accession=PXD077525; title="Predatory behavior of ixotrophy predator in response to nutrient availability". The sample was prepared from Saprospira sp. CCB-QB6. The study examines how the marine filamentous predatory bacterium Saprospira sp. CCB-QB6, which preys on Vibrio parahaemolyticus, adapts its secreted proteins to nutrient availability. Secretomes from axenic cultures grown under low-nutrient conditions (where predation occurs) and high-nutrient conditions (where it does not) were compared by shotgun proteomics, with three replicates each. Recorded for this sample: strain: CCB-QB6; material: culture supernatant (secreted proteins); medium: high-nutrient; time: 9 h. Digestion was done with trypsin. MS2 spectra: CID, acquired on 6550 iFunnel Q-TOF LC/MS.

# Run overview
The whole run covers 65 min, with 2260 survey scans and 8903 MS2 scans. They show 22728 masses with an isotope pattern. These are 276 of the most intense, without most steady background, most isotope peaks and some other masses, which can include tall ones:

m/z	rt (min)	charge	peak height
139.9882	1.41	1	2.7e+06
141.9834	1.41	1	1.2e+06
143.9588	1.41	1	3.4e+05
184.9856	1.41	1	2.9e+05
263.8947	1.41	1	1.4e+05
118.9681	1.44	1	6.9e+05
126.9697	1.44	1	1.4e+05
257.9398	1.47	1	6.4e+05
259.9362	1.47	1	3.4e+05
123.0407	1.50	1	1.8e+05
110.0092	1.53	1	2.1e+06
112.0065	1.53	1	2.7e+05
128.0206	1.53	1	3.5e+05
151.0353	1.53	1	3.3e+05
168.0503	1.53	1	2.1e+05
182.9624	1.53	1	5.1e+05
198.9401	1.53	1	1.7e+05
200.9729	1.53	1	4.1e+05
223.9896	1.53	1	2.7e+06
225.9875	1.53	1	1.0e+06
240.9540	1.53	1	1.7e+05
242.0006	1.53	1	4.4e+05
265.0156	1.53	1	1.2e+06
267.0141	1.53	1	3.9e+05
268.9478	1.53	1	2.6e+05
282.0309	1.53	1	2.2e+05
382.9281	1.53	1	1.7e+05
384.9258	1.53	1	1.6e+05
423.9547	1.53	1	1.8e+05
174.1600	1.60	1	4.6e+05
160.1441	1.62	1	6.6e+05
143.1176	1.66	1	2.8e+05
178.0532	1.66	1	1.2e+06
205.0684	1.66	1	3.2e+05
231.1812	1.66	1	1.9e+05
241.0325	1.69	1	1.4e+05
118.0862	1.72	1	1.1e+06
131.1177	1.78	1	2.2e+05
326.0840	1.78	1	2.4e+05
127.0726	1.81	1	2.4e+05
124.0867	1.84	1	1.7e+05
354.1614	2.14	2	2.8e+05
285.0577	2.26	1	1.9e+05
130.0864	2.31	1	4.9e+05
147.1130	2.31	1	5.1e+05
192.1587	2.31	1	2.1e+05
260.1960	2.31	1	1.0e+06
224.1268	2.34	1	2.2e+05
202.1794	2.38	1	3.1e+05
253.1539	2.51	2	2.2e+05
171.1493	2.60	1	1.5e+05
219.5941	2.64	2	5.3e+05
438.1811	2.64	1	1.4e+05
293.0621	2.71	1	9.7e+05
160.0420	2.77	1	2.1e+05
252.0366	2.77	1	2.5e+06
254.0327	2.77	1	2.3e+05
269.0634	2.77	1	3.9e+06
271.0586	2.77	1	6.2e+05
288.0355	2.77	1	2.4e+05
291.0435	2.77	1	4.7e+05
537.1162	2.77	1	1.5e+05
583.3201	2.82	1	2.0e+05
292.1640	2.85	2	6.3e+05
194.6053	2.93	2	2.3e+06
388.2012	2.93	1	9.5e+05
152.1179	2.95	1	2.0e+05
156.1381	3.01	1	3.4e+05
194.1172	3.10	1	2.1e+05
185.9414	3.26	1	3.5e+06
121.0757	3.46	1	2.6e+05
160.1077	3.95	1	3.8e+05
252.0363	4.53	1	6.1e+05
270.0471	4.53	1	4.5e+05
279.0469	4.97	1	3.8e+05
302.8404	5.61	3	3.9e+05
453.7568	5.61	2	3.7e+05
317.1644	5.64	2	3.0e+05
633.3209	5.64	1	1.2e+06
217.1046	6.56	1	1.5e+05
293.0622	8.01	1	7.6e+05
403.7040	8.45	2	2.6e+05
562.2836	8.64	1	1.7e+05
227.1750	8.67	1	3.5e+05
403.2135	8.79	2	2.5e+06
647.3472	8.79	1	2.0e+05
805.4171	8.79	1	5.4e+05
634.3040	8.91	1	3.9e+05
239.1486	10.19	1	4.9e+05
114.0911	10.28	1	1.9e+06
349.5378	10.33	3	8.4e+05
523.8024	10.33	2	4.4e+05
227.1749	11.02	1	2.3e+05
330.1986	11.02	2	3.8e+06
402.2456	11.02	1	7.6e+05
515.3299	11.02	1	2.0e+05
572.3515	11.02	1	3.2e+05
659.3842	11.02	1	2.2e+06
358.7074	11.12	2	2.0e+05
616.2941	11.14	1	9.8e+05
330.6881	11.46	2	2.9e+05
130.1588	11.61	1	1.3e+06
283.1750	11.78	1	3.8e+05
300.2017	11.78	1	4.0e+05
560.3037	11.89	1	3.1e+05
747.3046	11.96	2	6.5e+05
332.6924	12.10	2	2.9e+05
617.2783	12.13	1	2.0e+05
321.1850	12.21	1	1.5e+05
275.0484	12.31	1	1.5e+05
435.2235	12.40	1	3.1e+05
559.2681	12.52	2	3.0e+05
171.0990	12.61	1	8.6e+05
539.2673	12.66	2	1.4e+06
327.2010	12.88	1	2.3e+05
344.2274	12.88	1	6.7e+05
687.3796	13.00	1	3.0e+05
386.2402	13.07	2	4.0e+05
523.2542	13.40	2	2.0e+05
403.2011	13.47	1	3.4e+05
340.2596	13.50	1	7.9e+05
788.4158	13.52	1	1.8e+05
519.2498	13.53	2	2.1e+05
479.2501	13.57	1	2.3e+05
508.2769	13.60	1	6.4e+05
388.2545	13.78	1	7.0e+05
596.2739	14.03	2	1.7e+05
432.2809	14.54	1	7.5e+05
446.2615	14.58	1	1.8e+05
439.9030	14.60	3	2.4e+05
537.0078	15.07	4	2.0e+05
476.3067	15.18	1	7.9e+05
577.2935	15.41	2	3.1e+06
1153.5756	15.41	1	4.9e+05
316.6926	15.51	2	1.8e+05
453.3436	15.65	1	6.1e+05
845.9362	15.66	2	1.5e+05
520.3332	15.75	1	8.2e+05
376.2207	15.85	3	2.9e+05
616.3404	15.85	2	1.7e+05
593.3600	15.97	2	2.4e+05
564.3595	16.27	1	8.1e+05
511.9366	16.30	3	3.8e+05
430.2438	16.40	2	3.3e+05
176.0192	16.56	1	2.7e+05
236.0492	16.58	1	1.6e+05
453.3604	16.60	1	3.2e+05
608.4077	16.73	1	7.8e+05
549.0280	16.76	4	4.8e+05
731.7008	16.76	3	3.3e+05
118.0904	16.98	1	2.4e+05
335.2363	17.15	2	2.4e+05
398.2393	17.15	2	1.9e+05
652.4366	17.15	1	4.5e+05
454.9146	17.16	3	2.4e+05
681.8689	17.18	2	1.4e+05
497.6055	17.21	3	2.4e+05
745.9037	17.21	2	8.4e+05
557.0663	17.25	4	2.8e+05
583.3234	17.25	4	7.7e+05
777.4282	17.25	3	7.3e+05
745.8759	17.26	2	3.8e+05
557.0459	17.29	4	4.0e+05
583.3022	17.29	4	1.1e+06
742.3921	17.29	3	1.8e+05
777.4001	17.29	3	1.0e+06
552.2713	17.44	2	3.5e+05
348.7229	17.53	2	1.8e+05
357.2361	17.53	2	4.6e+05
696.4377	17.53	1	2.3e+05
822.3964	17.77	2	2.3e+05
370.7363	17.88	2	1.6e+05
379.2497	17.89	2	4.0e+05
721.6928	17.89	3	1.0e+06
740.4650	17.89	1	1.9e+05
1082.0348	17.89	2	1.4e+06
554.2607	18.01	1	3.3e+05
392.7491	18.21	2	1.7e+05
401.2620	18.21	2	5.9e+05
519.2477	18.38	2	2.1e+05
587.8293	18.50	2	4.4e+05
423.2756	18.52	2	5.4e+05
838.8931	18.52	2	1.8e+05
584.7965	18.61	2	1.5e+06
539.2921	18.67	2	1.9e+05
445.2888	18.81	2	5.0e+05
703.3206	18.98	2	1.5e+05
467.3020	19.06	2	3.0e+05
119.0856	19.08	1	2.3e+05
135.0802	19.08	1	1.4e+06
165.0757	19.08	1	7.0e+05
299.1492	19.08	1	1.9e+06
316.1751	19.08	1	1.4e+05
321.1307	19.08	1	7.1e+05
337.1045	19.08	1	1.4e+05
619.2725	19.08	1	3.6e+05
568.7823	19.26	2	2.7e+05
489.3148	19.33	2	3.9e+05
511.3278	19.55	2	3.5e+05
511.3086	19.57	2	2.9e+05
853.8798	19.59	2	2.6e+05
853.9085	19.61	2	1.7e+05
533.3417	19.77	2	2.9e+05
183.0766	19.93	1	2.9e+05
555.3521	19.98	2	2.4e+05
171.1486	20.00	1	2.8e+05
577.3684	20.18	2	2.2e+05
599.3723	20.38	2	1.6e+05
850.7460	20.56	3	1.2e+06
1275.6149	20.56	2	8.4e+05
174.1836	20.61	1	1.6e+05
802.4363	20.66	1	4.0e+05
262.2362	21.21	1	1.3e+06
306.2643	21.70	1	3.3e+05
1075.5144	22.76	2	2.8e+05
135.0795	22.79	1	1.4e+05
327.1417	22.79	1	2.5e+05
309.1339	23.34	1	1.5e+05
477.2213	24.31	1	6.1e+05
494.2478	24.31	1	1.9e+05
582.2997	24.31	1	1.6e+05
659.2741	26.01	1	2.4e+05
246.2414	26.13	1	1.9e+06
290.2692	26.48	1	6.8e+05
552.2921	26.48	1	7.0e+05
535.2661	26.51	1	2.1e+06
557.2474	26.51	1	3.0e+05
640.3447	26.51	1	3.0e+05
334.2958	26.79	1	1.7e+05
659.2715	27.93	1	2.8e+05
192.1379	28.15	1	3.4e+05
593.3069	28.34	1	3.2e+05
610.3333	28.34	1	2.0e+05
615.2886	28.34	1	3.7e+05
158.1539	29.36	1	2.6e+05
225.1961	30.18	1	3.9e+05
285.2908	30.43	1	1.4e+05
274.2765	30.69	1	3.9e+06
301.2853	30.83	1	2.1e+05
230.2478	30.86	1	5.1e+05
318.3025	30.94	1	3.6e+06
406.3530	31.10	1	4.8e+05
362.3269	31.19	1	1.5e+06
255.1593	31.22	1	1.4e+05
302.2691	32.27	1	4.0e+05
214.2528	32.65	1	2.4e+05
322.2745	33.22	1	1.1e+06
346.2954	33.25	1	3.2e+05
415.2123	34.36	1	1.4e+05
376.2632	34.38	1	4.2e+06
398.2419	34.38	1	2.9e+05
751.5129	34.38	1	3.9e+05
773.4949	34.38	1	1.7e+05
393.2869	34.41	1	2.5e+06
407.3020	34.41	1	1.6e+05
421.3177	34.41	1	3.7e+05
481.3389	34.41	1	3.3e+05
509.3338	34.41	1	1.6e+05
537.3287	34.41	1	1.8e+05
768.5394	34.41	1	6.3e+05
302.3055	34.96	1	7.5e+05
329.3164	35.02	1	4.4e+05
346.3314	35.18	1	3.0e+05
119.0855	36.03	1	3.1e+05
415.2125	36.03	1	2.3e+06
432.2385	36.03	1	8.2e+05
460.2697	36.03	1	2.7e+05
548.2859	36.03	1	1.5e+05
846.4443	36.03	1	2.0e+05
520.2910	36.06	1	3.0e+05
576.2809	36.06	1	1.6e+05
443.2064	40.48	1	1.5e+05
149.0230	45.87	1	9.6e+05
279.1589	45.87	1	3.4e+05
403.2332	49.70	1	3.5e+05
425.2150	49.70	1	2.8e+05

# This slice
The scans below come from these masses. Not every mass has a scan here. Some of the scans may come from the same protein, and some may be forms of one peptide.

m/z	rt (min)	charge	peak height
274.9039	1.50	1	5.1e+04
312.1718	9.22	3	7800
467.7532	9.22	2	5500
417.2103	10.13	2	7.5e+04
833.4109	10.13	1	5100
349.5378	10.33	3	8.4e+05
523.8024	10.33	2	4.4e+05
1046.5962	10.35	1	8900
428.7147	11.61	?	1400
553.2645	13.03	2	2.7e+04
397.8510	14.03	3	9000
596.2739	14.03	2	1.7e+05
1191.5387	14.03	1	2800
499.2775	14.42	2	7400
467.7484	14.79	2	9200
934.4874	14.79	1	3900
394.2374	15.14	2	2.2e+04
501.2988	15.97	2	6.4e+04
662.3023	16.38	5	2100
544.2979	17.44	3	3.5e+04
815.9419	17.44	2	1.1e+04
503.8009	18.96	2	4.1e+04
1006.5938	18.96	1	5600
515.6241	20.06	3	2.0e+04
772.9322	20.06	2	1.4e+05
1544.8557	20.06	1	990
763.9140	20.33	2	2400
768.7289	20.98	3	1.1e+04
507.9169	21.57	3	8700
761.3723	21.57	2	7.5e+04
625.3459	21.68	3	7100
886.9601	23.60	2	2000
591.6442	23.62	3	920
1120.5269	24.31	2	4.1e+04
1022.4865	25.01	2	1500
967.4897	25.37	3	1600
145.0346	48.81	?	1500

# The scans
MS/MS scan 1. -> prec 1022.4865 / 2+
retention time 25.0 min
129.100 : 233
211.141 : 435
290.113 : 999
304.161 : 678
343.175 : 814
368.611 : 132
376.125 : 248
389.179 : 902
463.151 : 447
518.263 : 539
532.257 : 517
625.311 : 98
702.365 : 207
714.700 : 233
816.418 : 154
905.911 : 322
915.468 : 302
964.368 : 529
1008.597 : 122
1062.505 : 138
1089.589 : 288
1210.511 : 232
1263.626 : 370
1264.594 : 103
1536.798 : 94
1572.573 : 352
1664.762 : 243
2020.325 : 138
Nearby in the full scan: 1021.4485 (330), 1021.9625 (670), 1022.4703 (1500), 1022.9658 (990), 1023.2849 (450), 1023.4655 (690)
Fragment assignments: 304.161 y2 +ER; 702.365 y6; 816.418 y7 +N; 915.468 y8 +V; 1263.626 y11 +SNF; 290.113 b3 +MGT; 389.179 b4 +V; 964.368 b9-17; 1210.511 b11-17
Peptide: MGTVEDFSNFVNAVIDER isolated at M+1, 0.75; alternatively something else, 0.25

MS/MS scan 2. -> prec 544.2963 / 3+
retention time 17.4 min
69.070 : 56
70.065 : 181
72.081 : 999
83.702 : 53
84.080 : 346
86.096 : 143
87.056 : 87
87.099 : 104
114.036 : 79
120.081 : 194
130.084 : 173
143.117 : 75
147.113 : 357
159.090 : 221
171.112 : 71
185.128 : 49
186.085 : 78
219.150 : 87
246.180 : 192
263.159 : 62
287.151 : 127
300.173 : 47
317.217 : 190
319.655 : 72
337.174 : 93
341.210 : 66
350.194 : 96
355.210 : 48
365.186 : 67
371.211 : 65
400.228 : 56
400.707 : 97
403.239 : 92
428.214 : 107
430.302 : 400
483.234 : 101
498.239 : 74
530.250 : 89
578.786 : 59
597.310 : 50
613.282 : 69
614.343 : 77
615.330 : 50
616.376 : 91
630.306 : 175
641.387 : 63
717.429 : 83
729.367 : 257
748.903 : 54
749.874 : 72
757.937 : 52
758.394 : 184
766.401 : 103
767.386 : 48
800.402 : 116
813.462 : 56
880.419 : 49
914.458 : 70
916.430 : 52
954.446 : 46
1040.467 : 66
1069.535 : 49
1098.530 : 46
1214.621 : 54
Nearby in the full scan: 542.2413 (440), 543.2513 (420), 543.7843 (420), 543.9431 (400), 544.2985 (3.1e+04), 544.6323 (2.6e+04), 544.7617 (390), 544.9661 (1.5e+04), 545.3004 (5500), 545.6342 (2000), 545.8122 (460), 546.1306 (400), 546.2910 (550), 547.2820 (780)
Fragment assignments: 147.113 y1 +K; 246.180 y2 +V; 317.217 y3 +A; 430.302 y4 +I; 616.376 y5 +W; 717.429 y6 +T; 766.401 y13^2; 403.239 b3 +VFR; 614.343 b5 +PN; 729.367 b6 +D; 365.186 b6^2; 800.402 b7 +A; 400.707 b7^2; 914.458 b8 +N; 130.084 y1-17; 813.462 y7-18; 597.310 b5-17; 219.150 a2; 143.117 int(AV-28); 171.112 int(AV); 185.128 int(IA); 186.085 int(AN); 300.173 int(WI); 70.065 imm P; 72.081 imm V; 84.080 imm K-17; 86.096 imm L/I; 87.056 imm N; 120.081 imm F; 159.090 imm W
Peptide: VFRPNDANTWIAVK, 0.99

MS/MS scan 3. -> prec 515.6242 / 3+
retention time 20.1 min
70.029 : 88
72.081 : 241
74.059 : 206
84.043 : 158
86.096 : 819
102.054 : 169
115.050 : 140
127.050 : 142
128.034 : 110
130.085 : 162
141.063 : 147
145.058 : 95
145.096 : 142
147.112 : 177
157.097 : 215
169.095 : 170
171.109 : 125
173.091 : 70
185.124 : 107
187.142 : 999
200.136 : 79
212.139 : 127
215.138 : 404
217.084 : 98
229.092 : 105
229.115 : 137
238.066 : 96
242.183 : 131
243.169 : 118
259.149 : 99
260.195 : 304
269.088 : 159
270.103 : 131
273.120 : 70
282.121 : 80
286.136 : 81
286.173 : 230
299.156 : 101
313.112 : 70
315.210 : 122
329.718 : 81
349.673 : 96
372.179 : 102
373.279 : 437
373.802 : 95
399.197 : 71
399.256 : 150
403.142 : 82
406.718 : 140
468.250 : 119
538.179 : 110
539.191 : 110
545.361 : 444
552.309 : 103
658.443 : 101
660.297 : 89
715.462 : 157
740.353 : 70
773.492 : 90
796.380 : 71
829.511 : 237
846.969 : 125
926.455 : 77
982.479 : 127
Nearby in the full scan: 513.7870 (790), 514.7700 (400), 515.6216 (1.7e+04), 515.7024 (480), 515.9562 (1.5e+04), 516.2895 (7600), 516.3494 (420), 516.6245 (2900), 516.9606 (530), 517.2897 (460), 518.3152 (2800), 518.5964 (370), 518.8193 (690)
Fragment assignments: 147.112 y1 +K; 74.059 y1^2; 260.195 y2 +L; 373.279 y3 +L; 187.142 y3^2; 545.361 y5 +TA; 658.443 y6 +I; 715.462 y7 +G; 829.511 y9 +GG; 215.138 b2 +TL; 130.085 y1-17; 242.183 y2-18; 243.169 y2-17; 982.479 b11-18; 115.050 int(GG); 145.096 int(TA-28); 157.097 int(VG); 173.091 int(TA); 286.173 int(ITA); 399.256 int(ITAL); 403.142 int(GTEN[Deamidated]); 72.081 imm V; 84.043 imm E-18; 86.096 imm L/I; 102.054 imm E
Peptide: TLVGTEN[Deamidated]GGGITALLK, 0.90

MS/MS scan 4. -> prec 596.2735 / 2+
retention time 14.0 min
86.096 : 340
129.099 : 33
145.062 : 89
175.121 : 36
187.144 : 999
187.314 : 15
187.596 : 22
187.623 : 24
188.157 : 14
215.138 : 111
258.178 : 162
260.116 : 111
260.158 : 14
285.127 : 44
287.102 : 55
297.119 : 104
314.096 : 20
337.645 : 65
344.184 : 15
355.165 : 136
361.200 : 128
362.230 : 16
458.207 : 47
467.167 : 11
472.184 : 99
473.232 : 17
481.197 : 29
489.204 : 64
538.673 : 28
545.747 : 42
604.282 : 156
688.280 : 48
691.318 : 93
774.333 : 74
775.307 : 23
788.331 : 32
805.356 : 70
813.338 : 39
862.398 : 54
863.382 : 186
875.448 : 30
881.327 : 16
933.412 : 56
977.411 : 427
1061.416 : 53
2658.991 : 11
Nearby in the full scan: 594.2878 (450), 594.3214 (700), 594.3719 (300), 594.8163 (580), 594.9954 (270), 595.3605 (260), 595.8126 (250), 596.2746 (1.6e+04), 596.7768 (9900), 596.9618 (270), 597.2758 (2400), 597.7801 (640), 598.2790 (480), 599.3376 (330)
Fragment assignments: 175.121 y1 +R; 361.200 y2 +W; 604.282 y4 +QD; 691.318 y5 +S; 805.356 y6 +N; 977.411 y8 +DG; 489.204 y8^2; 545.747 y9^2 +L; 215.138 b2 +TL; 458.207 y3-18; 337.645 y5-17^2; 788.331 y6-17; 813.338 b8-18; 187.144 a2; 86.096 imm L/I
Peptide: TLDGNSQDWR, 0.95

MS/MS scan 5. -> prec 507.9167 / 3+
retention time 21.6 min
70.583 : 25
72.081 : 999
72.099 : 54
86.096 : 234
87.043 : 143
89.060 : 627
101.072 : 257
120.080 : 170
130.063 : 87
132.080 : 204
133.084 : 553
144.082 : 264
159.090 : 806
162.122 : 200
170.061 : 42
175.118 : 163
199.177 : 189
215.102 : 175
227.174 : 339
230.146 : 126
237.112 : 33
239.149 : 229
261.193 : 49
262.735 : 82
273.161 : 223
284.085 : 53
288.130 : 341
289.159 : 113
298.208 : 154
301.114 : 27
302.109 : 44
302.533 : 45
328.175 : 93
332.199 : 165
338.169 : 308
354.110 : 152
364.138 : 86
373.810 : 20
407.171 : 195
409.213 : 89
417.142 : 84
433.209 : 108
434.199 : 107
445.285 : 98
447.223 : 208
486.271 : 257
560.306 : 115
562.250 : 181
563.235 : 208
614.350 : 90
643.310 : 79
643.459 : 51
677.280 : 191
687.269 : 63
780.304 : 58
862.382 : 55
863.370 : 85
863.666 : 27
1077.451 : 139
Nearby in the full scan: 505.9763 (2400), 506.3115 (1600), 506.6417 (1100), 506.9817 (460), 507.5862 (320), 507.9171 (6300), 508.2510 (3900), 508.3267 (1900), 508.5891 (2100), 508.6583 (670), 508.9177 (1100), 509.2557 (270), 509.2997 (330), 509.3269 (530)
Fragment assignments: 175.118 y1 +R; 562.250 y5; 677.280 y6 +N[Deamidated]; 863.370 y7 +W; 1077.451 y9 +DV; 332.199 b3 +FAI; 445.285 b4 +L; 560.306 b5 +D; 643.310 y11-18^2; 298.208 int(AIL); 301.114 int(GNE); 72.081 imm V; 86.096 imm L/I; 120.080 imm F; 159.090 imm W
Peptide: FAILDVWN[Deamidated]GNESR, 0.85; alternatively FAILDVWNGN[Deamidated]ESR, 0.15

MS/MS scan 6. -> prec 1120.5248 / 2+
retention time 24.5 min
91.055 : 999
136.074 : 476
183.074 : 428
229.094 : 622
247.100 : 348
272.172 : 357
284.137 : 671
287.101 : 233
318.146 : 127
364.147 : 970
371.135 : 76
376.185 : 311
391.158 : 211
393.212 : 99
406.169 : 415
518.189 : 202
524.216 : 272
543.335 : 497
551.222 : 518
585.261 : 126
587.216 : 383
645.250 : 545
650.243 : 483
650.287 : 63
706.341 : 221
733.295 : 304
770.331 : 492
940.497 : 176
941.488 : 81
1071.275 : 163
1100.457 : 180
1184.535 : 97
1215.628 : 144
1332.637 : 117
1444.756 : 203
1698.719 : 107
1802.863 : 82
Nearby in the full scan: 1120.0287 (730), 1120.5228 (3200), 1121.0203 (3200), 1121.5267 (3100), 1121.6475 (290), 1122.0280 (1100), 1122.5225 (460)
Fragment assignments: 543.335 y4; 940.497 y7 +AYY; 1215.628 y10 +FGA; 364.147 b3 +EAY; 650.243 b6 +GNN[Deamidated]; 1802.863 y15-17; 183.074 b2-18; 518.189 b5-17; 287.101 int(GNN[Deamidated]); 136.074 imm Y
Peptide: EAYGNN[Deamidated]FLDFGAAYYPWLK, 0.35; alternatively EAYGN[Deamidated]NFLDFGAAYYPWLK, 0.25; alternatively something else, 0.40

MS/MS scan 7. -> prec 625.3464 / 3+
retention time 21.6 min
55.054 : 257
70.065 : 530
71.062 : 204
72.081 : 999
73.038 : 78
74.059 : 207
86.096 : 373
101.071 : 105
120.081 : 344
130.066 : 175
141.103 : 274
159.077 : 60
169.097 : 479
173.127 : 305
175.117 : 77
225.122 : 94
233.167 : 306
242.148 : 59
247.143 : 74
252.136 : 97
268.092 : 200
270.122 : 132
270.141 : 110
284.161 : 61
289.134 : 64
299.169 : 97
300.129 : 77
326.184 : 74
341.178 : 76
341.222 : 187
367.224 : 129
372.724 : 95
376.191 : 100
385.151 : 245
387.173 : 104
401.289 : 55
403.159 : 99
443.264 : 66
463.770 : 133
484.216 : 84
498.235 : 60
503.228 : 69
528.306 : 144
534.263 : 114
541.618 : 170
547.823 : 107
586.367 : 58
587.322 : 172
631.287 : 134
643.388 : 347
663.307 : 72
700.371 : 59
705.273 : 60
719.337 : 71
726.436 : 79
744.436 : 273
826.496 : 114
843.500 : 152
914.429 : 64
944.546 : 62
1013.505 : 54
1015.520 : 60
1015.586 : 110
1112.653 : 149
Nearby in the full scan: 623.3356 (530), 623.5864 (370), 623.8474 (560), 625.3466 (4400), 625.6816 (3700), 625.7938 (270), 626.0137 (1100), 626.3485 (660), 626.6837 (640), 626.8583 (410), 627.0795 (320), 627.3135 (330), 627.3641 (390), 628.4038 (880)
Fragment assignments: 175.117 y1 +R; 401.289 y3 +LI; 586.367 y5 +QG; 643.388 y6 +G; 744.436 y7 +T; 372.724 y7^2; 843.500 y8 +V; 1015.586 y10 +TA; 1112.653 y11 +P; 376.191 b3 +FID; 663.307 b5 +WT; 726.436 y7-18; 547.823 y11-18^2; 1013.505 b9-18; 233.167 a2; 159.077 int(TG); 299.169 int(QGL); 385.151 int(DWT-18); 403.159 int(DWT); 70.065 imm P; 72.081 imm V; 74.059 imm T; 86.096 imm L/I; 101.071 imm Q; 120.081 imm F
Peptide: FIDWTVPTAVTGQGLIR, 0.70; alternatively FIDWTVPATVTGQGLIR, 0.15

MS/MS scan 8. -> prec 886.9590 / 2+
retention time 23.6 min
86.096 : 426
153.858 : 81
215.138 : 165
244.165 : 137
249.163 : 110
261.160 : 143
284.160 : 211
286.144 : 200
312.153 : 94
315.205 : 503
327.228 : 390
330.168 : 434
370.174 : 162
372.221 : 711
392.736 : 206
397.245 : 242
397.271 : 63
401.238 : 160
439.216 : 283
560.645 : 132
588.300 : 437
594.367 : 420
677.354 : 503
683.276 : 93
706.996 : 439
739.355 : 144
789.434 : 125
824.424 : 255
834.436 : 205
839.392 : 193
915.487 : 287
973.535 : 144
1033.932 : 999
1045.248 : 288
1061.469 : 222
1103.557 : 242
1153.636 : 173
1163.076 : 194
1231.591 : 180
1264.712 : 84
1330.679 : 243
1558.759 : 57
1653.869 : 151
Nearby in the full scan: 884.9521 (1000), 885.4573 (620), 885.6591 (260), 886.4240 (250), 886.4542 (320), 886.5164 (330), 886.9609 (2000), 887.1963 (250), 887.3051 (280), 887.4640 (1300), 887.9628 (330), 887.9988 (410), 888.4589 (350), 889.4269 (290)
Fragment assignments: 244.165 y2 +PK; 315.205 y3 +A; 372.221 y4 +G; 1231.591 y11; 1330.679 y12 +V; 1558.759 y14 +S[Formyl]L; 215.138 b2 +IT; 330.168 b3 +S[Formyl]; 834.436 b7; 312.153 b3-18; 86.096 imm L/I
Peptide: ITS[Formyl]LVEYLSYFGGAPK, 0.85; alternatively something else, 0.15

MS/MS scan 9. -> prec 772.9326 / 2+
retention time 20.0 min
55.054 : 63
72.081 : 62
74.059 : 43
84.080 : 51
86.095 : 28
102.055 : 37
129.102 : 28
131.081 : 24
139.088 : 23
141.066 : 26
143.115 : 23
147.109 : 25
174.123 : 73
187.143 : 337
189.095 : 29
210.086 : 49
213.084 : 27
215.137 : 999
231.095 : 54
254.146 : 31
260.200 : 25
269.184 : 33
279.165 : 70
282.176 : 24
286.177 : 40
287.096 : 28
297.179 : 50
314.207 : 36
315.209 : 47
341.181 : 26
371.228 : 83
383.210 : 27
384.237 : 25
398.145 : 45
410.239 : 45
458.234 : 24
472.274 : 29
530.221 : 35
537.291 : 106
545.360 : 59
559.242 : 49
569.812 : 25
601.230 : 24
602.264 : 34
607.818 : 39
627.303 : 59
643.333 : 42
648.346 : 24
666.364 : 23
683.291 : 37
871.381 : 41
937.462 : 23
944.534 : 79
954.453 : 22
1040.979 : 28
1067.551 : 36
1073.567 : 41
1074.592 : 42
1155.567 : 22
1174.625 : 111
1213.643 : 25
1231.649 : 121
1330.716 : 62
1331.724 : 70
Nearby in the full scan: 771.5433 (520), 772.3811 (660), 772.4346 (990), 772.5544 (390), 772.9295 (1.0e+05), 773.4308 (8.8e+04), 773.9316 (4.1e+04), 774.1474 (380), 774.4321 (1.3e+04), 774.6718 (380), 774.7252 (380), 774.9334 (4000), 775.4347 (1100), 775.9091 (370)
Same neutral mass as scan 3, at another charge and at about the same time. Recurring here: scan 3's b2, y2 and y5.
Fragment assignments: 260.200 y2 +LK; 545.360 y5 +TAL; 944.534 y10; 1073.567 y11 +E; 537.291 y11^2; 1174.625 y12 +T; 1231.649 y13 +G; 1330.716 y14 +V; 215.137 b2 +TL; 314.207 b3 +V; 371.228 b4 +G; 472.274 b5 +T; 129.102 y1-18; 1213.643 y13-18; 607.818 y13-17^2; 74.059 a1; 187.143 a2; 213.084 int(TE-18); 231.095 int(TE); 286.177 int(ITA); 287.096 int(N[Deamidated]GGG); 72.081 imm V; 84.080 imm K-17; 86.095 imm L/I; 102.055 imm E; 1331.724 y14 13C
Peptide: TLVGTEN[Deamidated]GGGITALLK, 0.75; alternatively something else, 0.25

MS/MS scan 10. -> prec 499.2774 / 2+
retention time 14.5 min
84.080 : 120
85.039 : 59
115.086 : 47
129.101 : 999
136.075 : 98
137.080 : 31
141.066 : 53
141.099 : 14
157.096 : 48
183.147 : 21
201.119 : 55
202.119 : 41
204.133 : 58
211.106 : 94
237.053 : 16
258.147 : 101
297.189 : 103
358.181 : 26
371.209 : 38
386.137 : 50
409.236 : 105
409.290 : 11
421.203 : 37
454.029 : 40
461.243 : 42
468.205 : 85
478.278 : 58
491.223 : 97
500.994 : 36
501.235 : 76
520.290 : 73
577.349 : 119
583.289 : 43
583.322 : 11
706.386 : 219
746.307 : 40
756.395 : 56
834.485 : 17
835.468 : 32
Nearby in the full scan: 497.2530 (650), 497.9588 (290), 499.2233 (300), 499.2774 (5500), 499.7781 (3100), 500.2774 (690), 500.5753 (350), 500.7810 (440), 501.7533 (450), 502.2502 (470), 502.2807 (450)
Fragment assignments: 129.101 y1-18; 258.147 y2-18; 421.203 y3-18; 84.080 imm K-17; 136.075 imm Y
Peptide: KAASSLYEK isolated at M+1, 0.60; alternatively something else, 0.40

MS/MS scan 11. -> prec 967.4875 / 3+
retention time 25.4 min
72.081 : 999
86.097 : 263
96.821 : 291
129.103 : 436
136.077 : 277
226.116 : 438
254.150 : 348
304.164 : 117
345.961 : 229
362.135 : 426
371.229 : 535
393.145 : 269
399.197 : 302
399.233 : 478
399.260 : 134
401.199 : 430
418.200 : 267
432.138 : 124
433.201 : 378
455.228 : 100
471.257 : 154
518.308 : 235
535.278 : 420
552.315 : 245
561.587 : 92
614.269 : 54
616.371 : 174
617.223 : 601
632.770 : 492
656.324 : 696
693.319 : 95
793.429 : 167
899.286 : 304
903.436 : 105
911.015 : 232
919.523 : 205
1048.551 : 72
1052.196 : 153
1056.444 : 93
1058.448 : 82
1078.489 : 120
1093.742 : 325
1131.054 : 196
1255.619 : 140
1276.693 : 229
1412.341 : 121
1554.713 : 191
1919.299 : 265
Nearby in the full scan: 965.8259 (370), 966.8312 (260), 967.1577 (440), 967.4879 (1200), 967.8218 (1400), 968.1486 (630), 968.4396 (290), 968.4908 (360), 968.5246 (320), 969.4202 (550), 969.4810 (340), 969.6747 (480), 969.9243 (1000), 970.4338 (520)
Fragment assignments: 616.371 y5; 919.523 y8 +GFV; 1048.551 y9 +E; 371.229 b4; 129.103 y1-18; 254.150 b3-18; 552.315 b6-18; 304.164 int(GFV); 399.197 int(NVAN); 72.081 imm V; 86.097 imm L/I; 136.077 imm Y
Peptide: ATVVQADEFDYTNVANLEGFVELLNK isolated at M+1, 0.55; alternatively something else, 0.45

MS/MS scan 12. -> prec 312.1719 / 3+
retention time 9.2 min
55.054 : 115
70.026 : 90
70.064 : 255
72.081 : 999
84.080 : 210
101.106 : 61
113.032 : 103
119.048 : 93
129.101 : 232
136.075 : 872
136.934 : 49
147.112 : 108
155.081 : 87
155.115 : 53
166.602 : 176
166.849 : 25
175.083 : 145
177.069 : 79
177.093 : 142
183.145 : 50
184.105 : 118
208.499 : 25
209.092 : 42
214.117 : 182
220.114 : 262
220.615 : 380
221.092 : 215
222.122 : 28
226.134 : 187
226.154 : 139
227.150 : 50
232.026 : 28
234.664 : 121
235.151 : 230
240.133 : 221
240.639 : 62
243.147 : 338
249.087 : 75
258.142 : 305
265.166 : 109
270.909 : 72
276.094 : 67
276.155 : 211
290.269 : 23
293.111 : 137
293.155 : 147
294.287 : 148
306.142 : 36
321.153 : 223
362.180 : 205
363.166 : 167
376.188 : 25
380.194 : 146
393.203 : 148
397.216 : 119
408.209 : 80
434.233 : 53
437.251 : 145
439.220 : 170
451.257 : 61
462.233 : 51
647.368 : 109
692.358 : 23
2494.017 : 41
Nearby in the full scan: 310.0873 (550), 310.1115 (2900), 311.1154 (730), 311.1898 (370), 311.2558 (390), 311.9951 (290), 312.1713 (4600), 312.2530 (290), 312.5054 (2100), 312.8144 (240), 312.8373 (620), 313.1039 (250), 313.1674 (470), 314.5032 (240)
Fragment assignments: 147.112 y1 +K; 276.155 y2 +T[Formyl]; 439.220 y3 +Y; 220.114 y3^2; 692.358 y6 +PGV; 243.147 b2 +NK; 397.216 b4 +PG; 129.101 y1-18; 258.142 y2-18; 380.194 b4-17; 240.133 b5-17^2; 155.081 int(PG); 226.154 int(KP); 293.111 int(YT[Formyl]); 70.064 imm P; 72.081 imm V; 84.080 imm K-17; 101.106 imm K; 136.075 imm Y
Peptide: NKPGVYT[Formyl]K, 0.90

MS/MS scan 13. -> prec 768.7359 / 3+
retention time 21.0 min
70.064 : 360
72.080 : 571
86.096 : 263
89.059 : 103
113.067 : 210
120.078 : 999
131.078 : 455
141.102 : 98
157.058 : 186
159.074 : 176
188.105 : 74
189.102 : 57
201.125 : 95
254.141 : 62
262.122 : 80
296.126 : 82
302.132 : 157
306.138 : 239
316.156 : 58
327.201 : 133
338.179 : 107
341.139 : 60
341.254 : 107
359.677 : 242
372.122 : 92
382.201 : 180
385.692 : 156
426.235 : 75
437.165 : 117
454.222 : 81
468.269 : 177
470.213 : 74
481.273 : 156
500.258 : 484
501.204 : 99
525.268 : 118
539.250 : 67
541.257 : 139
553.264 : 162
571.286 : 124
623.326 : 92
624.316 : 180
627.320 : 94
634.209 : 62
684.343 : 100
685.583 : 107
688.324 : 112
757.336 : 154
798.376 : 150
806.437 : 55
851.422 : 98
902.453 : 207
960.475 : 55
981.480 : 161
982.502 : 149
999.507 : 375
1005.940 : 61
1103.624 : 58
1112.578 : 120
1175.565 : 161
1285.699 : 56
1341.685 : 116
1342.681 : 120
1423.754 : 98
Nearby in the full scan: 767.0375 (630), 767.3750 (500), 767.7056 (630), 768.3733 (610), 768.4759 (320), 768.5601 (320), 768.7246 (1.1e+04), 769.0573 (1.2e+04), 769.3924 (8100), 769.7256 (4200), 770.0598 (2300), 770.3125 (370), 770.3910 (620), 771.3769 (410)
Fragment assignments: 189.102 y3^2 +TEK; 902.453 y8; 999.507 y9 +P; 500.258 y9^2; 1112.578 y10 +I; 1341.685 y13 +GTA; 159.074 b2 +SA; 306.138 b3 +F; 553.264 y5-18; 1423.754 y14-17; 131.078 a2; 302.132 int(N[Deamidated]SV); 327.201 int(VAVG); 70.064 imm P; 72.080 imm V; 86.096 imm L/I; 120.078 imm F; 1342.681 y13 13C
Peptide: SAFSN[Deamidated]SVVAVGTAIPAFIGHTEK, 0.55; alternatively something else, 0.45

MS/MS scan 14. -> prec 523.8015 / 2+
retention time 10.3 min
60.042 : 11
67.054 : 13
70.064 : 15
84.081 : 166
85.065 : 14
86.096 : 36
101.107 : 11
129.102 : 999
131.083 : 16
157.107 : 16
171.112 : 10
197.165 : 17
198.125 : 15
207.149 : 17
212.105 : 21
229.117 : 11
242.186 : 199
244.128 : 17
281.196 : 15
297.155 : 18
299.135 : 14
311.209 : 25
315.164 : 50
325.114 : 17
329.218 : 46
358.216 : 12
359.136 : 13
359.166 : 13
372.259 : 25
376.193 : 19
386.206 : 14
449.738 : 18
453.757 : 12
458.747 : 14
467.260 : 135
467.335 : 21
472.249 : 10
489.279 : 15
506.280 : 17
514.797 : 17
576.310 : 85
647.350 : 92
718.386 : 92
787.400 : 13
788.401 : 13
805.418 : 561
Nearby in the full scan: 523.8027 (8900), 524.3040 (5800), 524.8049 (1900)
Fragment assignments: 376.193 y3 +NSR; 489.279 y4 +L; 576.310 y5 +S; 647.350 y6 +A; 718.386 y7 +A; 805.418 y8 +S; 467.260 y9^2 +K; 242.186 b2 +LK; 329.218 b3 +S; 157.107 y1-18; 359.166 y3-17; 472.249 y4-17; 787.400 y8-18; 788.401 y8-17; 458.747 y9-17^2; 311.209 b3-18; 514.797 precursor-18^2; 386.206 int(ASLN); 84.081 imm K-17; 86.096 imm L/I; 101.107 imm K
Peptide: LKSAASLNSR, 0.99

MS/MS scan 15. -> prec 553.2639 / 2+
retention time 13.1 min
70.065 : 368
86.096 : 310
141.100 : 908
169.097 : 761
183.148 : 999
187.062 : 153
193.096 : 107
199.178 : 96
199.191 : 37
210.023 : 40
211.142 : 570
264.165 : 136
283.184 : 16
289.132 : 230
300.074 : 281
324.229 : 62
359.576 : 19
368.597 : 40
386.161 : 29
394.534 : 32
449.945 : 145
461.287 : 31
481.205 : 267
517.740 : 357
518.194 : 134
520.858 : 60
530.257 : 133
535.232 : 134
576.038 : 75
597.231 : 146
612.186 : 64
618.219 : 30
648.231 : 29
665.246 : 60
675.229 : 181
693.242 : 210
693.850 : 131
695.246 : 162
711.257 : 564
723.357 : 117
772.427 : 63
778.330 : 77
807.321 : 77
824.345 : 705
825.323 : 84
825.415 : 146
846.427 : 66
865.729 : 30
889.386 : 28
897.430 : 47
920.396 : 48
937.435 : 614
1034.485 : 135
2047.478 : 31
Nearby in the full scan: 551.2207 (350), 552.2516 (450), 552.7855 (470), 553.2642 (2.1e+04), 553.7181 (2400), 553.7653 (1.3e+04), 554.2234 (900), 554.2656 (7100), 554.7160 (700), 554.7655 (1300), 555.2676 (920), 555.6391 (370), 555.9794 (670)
Fragment assignments: 481.205 y4; 711.257 y6 +S[Formyl]D; 824.345 y7 +L; 937.435 y8 +I; 1034.485 y9 +P; 517.740 y9^2; 169.097 b2 +AP; 289.132 y2-18; 693.242 y6-18; 807.321 y7-17; 920.396 y8-17; 141.100 a2; 183.148 int(PI-28); 211.142 int(PI); 324.229 int(PIL); 70.065 imm P; 86.096 imm L/I
Peptide: APILS[Formyl]DSSC[Carbamidomethyl]K, 0.85; alternatively something else, 0.15

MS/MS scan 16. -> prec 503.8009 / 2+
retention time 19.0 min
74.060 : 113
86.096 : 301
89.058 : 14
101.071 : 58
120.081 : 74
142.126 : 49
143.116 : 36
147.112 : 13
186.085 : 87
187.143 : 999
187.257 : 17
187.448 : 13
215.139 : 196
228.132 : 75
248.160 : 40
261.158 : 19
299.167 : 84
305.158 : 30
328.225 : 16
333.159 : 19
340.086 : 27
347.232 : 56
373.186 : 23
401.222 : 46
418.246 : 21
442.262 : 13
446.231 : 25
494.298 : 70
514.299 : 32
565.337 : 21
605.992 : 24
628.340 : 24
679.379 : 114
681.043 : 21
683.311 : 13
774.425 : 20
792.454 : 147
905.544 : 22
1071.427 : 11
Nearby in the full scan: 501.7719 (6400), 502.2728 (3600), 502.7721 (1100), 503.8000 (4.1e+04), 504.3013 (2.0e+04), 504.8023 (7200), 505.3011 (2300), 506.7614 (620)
Fragment assignments: 147.112 y1 +K; 248.160 y2 +T; 347.232 y3 +V; 494.298 y4 +F; 565.337 y5 +A; 679.379 y6 +N; 792.454 y7 +L; 905.544 y8 +L; 215.139 b2 +TL; 328.225 b3 +L; 442.262 b4 +N; 74.060 a1; 187.143 a2; 228.132 int(LN); 333.159 int(NAF); 86.096 imm L/I; 120.081 imm F
Peptide: TLLNAFVTK, 0.99

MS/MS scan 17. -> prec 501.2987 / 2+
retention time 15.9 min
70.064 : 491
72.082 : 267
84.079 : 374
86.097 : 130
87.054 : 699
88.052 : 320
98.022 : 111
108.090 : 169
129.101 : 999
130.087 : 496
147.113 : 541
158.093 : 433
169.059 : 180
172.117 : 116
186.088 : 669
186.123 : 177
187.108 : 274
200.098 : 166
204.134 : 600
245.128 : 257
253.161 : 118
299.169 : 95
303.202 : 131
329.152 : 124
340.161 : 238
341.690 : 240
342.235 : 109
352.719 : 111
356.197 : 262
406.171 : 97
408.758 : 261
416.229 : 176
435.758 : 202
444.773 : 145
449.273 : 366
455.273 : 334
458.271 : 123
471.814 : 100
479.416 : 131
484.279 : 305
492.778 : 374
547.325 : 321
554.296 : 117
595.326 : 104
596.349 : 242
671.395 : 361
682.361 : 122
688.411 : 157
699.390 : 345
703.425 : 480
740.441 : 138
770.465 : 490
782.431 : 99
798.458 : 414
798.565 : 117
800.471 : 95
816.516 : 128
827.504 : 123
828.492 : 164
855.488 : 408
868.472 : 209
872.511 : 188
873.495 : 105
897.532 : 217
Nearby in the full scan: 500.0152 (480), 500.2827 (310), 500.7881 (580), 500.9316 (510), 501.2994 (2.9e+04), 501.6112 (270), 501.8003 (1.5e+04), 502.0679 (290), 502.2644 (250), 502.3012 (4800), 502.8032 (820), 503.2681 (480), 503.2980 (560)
Fragment assignments: 147.113 y1 +K; 204.134 y2 +G; 303.202 y3 +V; 547.325 y5 +PF; 703.425 y6 +R; 816.516 y7 +I; 408.758 y7^2; 186.088 b2 +NA; 299.169 b3 +I; 455.273 b4 +R; 699.390 b6 +PF; 798.458 b7 +V; 855.488 b8 +G; 129.101 y1-18; 130.087 y1-17; 186.123 y2-18; 187.108 y2-17; 435.758 y8-17^2; 169.059 b2-17; 682.361 b6-17; 341.690 b6-17^2; 87.054 a1; 158.093 a2; 671.395 a6; 770.465 a7; 492.778 precursor-17^2; 245.128 int(PF); 70.064 imm P; 72.082 imm V; 86.097 imm L/I
Peptide: NAIRPFVGK, 0.99

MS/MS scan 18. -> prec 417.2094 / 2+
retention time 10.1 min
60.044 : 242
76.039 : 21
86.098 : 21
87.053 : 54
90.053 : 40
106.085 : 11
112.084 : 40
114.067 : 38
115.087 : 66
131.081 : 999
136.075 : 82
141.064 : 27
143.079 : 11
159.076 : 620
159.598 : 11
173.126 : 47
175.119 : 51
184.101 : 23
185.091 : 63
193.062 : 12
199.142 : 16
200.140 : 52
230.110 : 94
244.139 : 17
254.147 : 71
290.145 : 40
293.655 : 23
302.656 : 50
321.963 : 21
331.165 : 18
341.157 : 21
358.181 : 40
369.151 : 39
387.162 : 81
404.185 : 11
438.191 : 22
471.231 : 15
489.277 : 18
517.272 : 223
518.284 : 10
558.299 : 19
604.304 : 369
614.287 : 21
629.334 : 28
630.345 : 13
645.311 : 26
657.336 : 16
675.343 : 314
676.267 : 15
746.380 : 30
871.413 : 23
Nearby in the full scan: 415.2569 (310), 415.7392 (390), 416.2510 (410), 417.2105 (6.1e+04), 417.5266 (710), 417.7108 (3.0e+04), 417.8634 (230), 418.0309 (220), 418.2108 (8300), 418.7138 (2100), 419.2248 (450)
Fragment assignments: 175.119 y1 +R; 290.145 y2 +S[Formyl]; 404.185 y3 +N; 517.272 y4 +L; 604.304 y5 +S; 302.656 y5^2; 675.343 y6 +A; 746.380 y7 +A; 159.076 b2 +SA; 230.110 b3 +A; 387.162 y3-17; 293.655 y5-18^2; 657.336 y6-18; 141.064 b2-18; 60.044 a1; 131.081 a2; 86.098 imm L/I
Peptide: SAASLNS[Formyl]R, 0.90

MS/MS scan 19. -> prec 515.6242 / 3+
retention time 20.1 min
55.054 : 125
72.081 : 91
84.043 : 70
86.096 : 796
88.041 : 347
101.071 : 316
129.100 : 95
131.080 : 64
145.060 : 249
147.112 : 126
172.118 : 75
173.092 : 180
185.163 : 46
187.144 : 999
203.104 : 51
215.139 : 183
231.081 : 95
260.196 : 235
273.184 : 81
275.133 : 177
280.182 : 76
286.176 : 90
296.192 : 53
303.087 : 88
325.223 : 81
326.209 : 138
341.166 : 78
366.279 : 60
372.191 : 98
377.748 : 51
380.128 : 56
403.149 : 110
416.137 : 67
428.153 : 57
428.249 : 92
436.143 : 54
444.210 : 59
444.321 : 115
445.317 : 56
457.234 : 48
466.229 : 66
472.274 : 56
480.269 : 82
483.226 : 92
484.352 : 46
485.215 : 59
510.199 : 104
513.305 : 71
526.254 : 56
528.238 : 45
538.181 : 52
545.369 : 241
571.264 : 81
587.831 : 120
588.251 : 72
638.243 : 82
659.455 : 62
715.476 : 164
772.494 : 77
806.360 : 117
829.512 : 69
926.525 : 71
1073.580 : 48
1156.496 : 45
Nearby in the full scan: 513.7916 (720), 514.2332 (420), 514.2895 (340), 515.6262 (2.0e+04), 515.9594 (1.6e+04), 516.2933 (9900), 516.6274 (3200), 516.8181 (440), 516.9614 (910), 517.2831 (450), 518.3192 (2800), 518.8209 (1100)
The same precursor as scan 3 and at about the same time. Shared peaks include that scan's b2, y1, y2, y3^2, y5, y7 and y9.
Fragment assignments: 147.112 y1 +K; 260.196 y2 +L; 187.144 y3^2 +L; 444.321 y4 +A; 545.369 y5 +T; 273.184 y5^2; 715.476 y7 +GI; 772.494 y8 +G; 829.512 y9 +G; 1073.580 y11 +EN[Deamidated]; 215.139 b2 +TL; 472.274 b5 +VGT; 377.748 y8-18^2; 926.525 y10-18; 296.192 b3-18; 173.092 int(TA); 286.176 int(ITA); 72.081 imm V; 84.043 imm E-18; 86.096 imm L/I
Peptide: TLVGTEN[Deamidated]GGGITALLK, 0.90

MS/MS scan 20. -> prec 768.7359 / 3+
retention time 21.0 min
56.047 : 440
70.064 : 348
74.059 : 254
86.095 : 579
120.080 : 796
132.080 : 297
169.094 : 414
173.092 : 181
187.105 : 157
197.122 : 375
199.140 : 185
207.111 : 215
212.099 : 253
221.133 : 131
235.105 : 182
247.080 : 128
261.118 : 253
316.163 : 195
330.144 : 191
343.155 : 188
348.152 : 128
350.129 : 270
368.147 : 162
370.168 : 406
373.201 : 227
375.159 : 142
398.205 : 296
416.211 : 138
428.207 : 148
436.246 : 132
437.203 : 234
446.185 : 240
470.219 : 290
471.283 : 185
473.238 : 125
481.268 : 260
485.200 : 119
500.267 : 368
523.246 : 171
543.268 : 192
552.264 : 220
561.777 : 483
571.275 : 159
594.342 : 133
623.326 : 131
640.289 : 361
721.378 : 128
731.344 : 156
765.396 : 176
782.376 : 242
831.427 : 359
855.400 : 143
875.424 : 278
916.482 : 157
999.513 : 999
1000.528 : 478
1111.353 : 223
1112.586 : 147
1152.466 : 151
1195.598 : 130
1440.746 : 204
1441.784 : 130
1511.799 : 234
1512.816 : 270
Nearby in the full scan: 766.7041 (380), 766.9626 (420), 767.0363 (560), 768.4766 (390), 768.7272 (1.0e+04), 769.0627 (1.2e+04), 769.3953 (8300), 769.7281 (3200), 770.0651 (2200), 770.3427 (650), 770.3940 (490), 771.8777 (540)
Fragment assignments: 74.059 y1^2 +K; 571.275 y5; 831.427 y7 +FI; 416.211 y7^2; 999.513 y9 +PA; 1112.586 y10 +I; 1511.799 y15; 375.159 b4-18; 316.163 int(PAF); 350.129 int(FSN[Deamidated]); 623.326 int(PAFIGH); 70.064 imm P; 86.095 imm L/I; 120.080 imm F
Peptide: SAFSN[Deamidated]SVVAVGTAIPAFIGHTEK, 0.55; alternatively something else, 0.45

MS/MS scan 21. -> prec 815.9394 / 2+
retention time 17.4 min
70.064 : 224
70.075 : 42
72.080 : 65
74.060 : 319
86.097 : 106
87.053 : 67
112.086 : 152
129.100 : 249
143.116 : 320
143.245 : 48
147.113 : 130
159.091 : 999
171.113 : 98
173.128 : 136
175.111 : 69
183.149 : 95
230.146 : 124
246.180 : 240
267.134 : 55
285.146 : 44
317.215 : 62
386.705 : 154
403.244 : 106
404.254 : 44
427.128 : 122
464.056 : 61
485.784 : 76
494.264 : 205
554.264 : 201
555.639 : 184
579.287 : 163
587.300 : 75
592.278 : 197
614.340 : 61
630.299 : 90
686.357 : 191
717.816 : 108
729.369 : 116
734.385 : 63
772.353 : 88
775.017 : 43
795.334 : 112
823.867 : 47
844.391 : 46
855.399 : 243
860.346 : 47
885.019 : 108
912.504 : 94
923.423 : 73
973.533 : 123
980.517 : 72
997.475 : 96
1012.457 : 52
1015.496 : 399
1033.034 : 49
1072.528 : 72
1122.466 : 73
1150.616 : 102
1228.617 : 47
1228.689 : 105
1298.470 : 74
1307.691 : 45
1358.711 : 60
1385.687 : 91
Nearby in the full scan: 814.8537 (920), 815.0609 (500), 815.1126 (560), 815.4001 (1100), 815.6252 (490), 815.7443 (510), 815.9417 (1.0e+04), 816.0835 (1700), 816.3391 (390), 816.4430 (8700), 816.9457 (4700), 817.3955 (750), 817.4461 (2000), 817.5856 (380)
The same neutral mass as scan 2, at another charge and at about the same time. Recurring here: that scan's b3, b5, b6, y1, y2 and y3.
Fragment assignments: 147.113 y1 +K; 246.180 y2 +V; 317.215 y3 +A; 1228.617 y11; 403.244 b3 +VFR; 614.340 b5 +PN; 729.369 b6 +D; 1015.496 b9 +ANT; 1385.687 b12 +WIA; 129.100 y1-18; 997.475 b9-18; 592.278 b10-18^2; 70.064 imm P; 72.080 imm V; 74.060 imm T; 86.097 imm L/I; 112.086 imm R-17; 159.091 imm W
Peptide: VFRPNDANTWIAVK, 0.99

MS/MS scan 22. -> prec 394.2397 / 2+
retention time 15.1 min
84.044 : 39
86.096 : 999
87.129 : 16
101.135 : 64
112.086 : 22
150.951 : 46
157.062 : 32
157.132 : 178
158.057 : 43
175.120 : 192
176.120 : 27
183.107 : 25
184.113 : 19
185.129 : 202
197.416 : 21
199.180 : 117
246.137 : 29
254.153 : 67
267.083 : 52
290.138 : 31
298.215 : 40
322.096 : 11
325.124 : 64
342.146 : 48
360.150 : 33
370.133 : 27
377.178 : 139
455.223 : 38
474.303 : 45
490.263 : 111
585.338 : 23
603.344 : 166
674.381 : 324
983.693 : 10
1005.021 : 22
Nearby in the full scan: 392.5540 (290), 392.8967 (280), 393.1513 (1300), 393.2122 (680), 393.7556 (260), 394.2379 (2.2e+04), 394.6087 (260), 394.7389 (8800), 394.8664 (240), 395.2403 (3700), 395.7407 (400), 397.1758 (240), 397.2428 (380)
Fragment assignments: 175.120 y1 +R; 490.263 y4 +DIS; 603.344 y5 +L; 674.381 y6 +A; 185.129 b2 +IA; 298.215 b3 +L; 585.338 y5-18; 157.132 a2; 86.096 imm L/I; 112.086 imm R-17
Peptide: IALDISR, 0.40; alternatively LALDLSR, 0.40; alternatively ALLSLDR, 0.05

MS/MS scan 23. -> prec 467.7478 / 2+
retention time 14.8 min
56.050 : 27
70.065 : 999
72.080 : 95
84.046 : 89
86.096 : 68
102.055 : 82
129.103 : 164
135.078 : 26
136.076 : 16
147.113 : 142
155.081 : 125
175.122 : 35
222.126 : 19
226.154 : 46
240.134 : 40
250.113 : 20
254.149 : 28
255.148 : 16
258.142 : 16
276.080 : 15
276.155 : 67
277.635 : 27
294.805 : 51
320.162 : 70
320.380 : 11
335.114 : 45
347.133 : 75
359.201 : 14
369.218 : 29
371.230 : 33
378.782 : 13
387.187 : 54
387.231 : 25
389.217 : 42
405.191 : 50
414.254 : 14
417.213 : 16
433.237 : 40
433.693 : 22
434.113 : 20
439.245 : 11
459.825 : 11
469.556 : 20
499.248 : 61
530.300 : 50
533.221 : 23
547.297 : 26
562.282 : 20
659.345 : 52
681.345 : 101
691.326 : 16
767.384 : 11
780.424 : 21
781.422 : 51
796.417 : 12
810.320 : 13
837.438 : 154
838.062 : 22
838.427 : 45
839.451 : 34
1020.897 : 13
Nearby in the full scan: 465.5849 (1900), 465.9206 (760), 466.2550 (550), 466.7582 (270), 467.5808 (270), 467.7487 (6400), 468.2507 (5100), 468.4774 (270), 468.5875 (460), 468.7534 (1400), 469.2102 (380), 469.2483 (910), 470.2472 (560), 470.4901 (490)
Fragment assignments: 147.113 y1 +K; 276.155 y2 +E; 405.191 y3 +E; 681.345 y5 +YI; 780.424 y6 +V; 837.438 y7 +G; 155.081 b2 +PG; 254.149 b3 +V; 417.213 b4 +Y; 530.300 b5 +I; 659.345 b6 +E; 129.103 y1-18; 258.142 y2-18; 387.187 y3-18; 226.154 a3; 389.217 a4; 320.162 int(GVY); 70.065 imm P; 72.080 imm V; 84.046 imm E-18; 86.096 imm L/I; 102.055 imm E; 136.076 imm Y
Peptide: PGVYIEEK, 0.99

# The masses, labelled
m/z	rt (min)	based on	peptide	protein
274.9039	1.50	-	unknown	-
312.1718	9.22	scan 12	NKPGVYT[Formyl]K	PRSS1 of Bos taurus, a contaminant
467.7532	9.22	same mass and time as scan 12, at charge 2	NKPGVYT[Formyl]K	PRSS1 of Bos taurus, a contaminant
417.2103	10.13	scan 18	SAASLNS[Formyl]R	PRSS1 of Bos taurus, a contaminant
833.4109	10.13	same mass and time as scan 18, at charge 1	SAASLNS[Formyl]R	PRSS1 of Bos taurus, a contaminant
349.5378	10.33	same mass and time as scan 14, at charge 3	LKSAASLNSR	PRSS1 of Bos taurus, a contaminant
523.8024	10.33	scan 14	LKSAASLNSR	PRSS1 of Bos taurus, a contaminant
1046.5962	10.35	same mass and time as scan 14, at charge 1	LKSAASLNSR	PRSS1 of Bos taurus, a contaminant
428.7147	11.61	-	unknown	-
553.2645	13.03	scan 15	APILS[Formyl]DSSC[Carbamidomethyl]K	PRSS1 of Bos taurus, a contaminant
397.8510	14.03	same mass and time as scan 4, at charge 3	TLDGNSQDWR	Cytoplasmic fibril protein (H6L5D8)
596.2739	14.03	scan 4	TLDGNSQDWR	Cytoplasmic fibril protein (H6L5D8)
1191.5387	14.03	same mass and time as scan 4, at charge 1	TLDGNSQDWR	Cytoplasmic fibril protein (H6L5D8)
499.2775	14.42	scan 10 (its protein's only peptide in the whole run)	KAASSLYEK isolated at M+1 (uncertain)	CpeT/CpcT family (DUF1001) (J0XTI2), if the peptide is right (rests on one peptide)
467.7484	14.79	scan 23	PGVYIEEK	Cytoplasmic fibril protein (H6L5D8)
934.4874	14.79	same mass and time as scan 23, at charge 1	PGVYIEEK	Cytoplasmic fibril protein (H6L5D8)
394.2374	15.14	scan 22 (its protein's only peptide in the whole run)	IALDISR (I or L uncertain)	Mg-chelatase subunit ChlD (J0XUC5) (rests on one peptide)
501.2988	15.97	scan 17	NAIRPFVGK	Cytoplasmic fibril protein (H6L5D8)
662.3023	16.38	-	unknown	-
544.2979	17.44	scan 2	VFRPNDANTWIAVK	Cytoplasmic fibril protein (H6L5D8)
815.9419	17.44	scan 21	VFRPNDANTWIAVK	Cytoplasmic fibril protein (H6L5D8)
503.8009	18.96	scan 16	TLLNAFVTK	Putative phage tail region protein (J0XUM8)
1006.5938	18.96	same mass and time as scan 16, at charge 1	TLLNAFVTK	Putative phage tail region protein (J0XUM8)
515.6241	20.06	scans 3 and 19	TLVGTEN[Deamidated]GGGITALLK	a variant or close relative of Cytoplasmic fibril protein (H6L5D8)
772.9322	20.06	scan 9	TLVGTEN[Deamidated]GGGITALLK (uncertain)	a variant or close relative of Cytoplasmic fibril protein (H6L5D8), if the peptide is right
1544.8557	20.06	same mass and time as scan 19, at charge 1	TLVGTEN[Deamidated]GGGITALLK	a variant or close relative of Cytoplasmic fibril protein (H6L5D8)
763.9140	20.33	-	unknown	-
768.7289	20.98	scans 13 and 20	SAFSN[Deamidated]SVVAVGTAIPAFIGHTEK (uncertain)	Cytoplasmic fibril protein (H6L5D8), if the peptide is right
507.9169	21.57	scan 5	FAILDVWN[Deamidated]GNESR (site uncertain)	Cytoplasmic fibril protein (H6L5D8)
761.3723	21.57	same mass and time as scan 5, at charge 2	FAILDVWN[Deamidated]GNESR (site uncertain)	Cytoplasmic fibril protein (H6L5D8)
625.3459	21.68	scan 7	FIDWTVPTAVTGQGLIR (uncertain)	-
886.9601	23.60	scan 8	ITS[Formyl]LVEYLSYFGGAPK	Cytoplasmic fibril protein (H6L5D8)
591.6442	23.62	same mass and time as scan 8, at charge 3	ITS[Formyl]LVEYLSYFGGAPK	Cytoplasmic fibril protein (H6L5D8)
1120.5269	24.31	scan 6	EAYGNN[Deamidated]FLDFGAAYYPWLK (only a guess)	Cytoplasmic fibril protein (H6L5D8), if the peptide is right
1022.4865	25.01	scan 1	MGTVEDFSNFVNAVIDER isolated at M+1 (uncertain)	L-glutamate gamma-semialdehyde dehydrogenase (H6L085), if the peptide is right
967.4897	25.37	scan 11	ATVVQADEFDYTNVANLEGFVELLNK isolated at M+1 (uncertain)	Cytoplasmic fibril protein (H6L5D8), if the peptide is right
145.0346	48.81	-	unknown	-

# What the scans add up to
- Scans 2, 3, 4, 5, 8, 17, 19, 21 and 23: 7 peptides of Cytoplasmic fibril protein (SGRA_1317, H6L5D8, Saprospira grandis) or of its close relatives. Scans 6, 9, 11, 13 and 20 may belong here too.
- Scans 12, 14, 15 and 18: 4 peptides of Serine protease 1 (PRSS1, P00760, Bos taurus), a common contaminant. These scans cover residues 113-122, 163-172 and 224-231 of its 246 residues.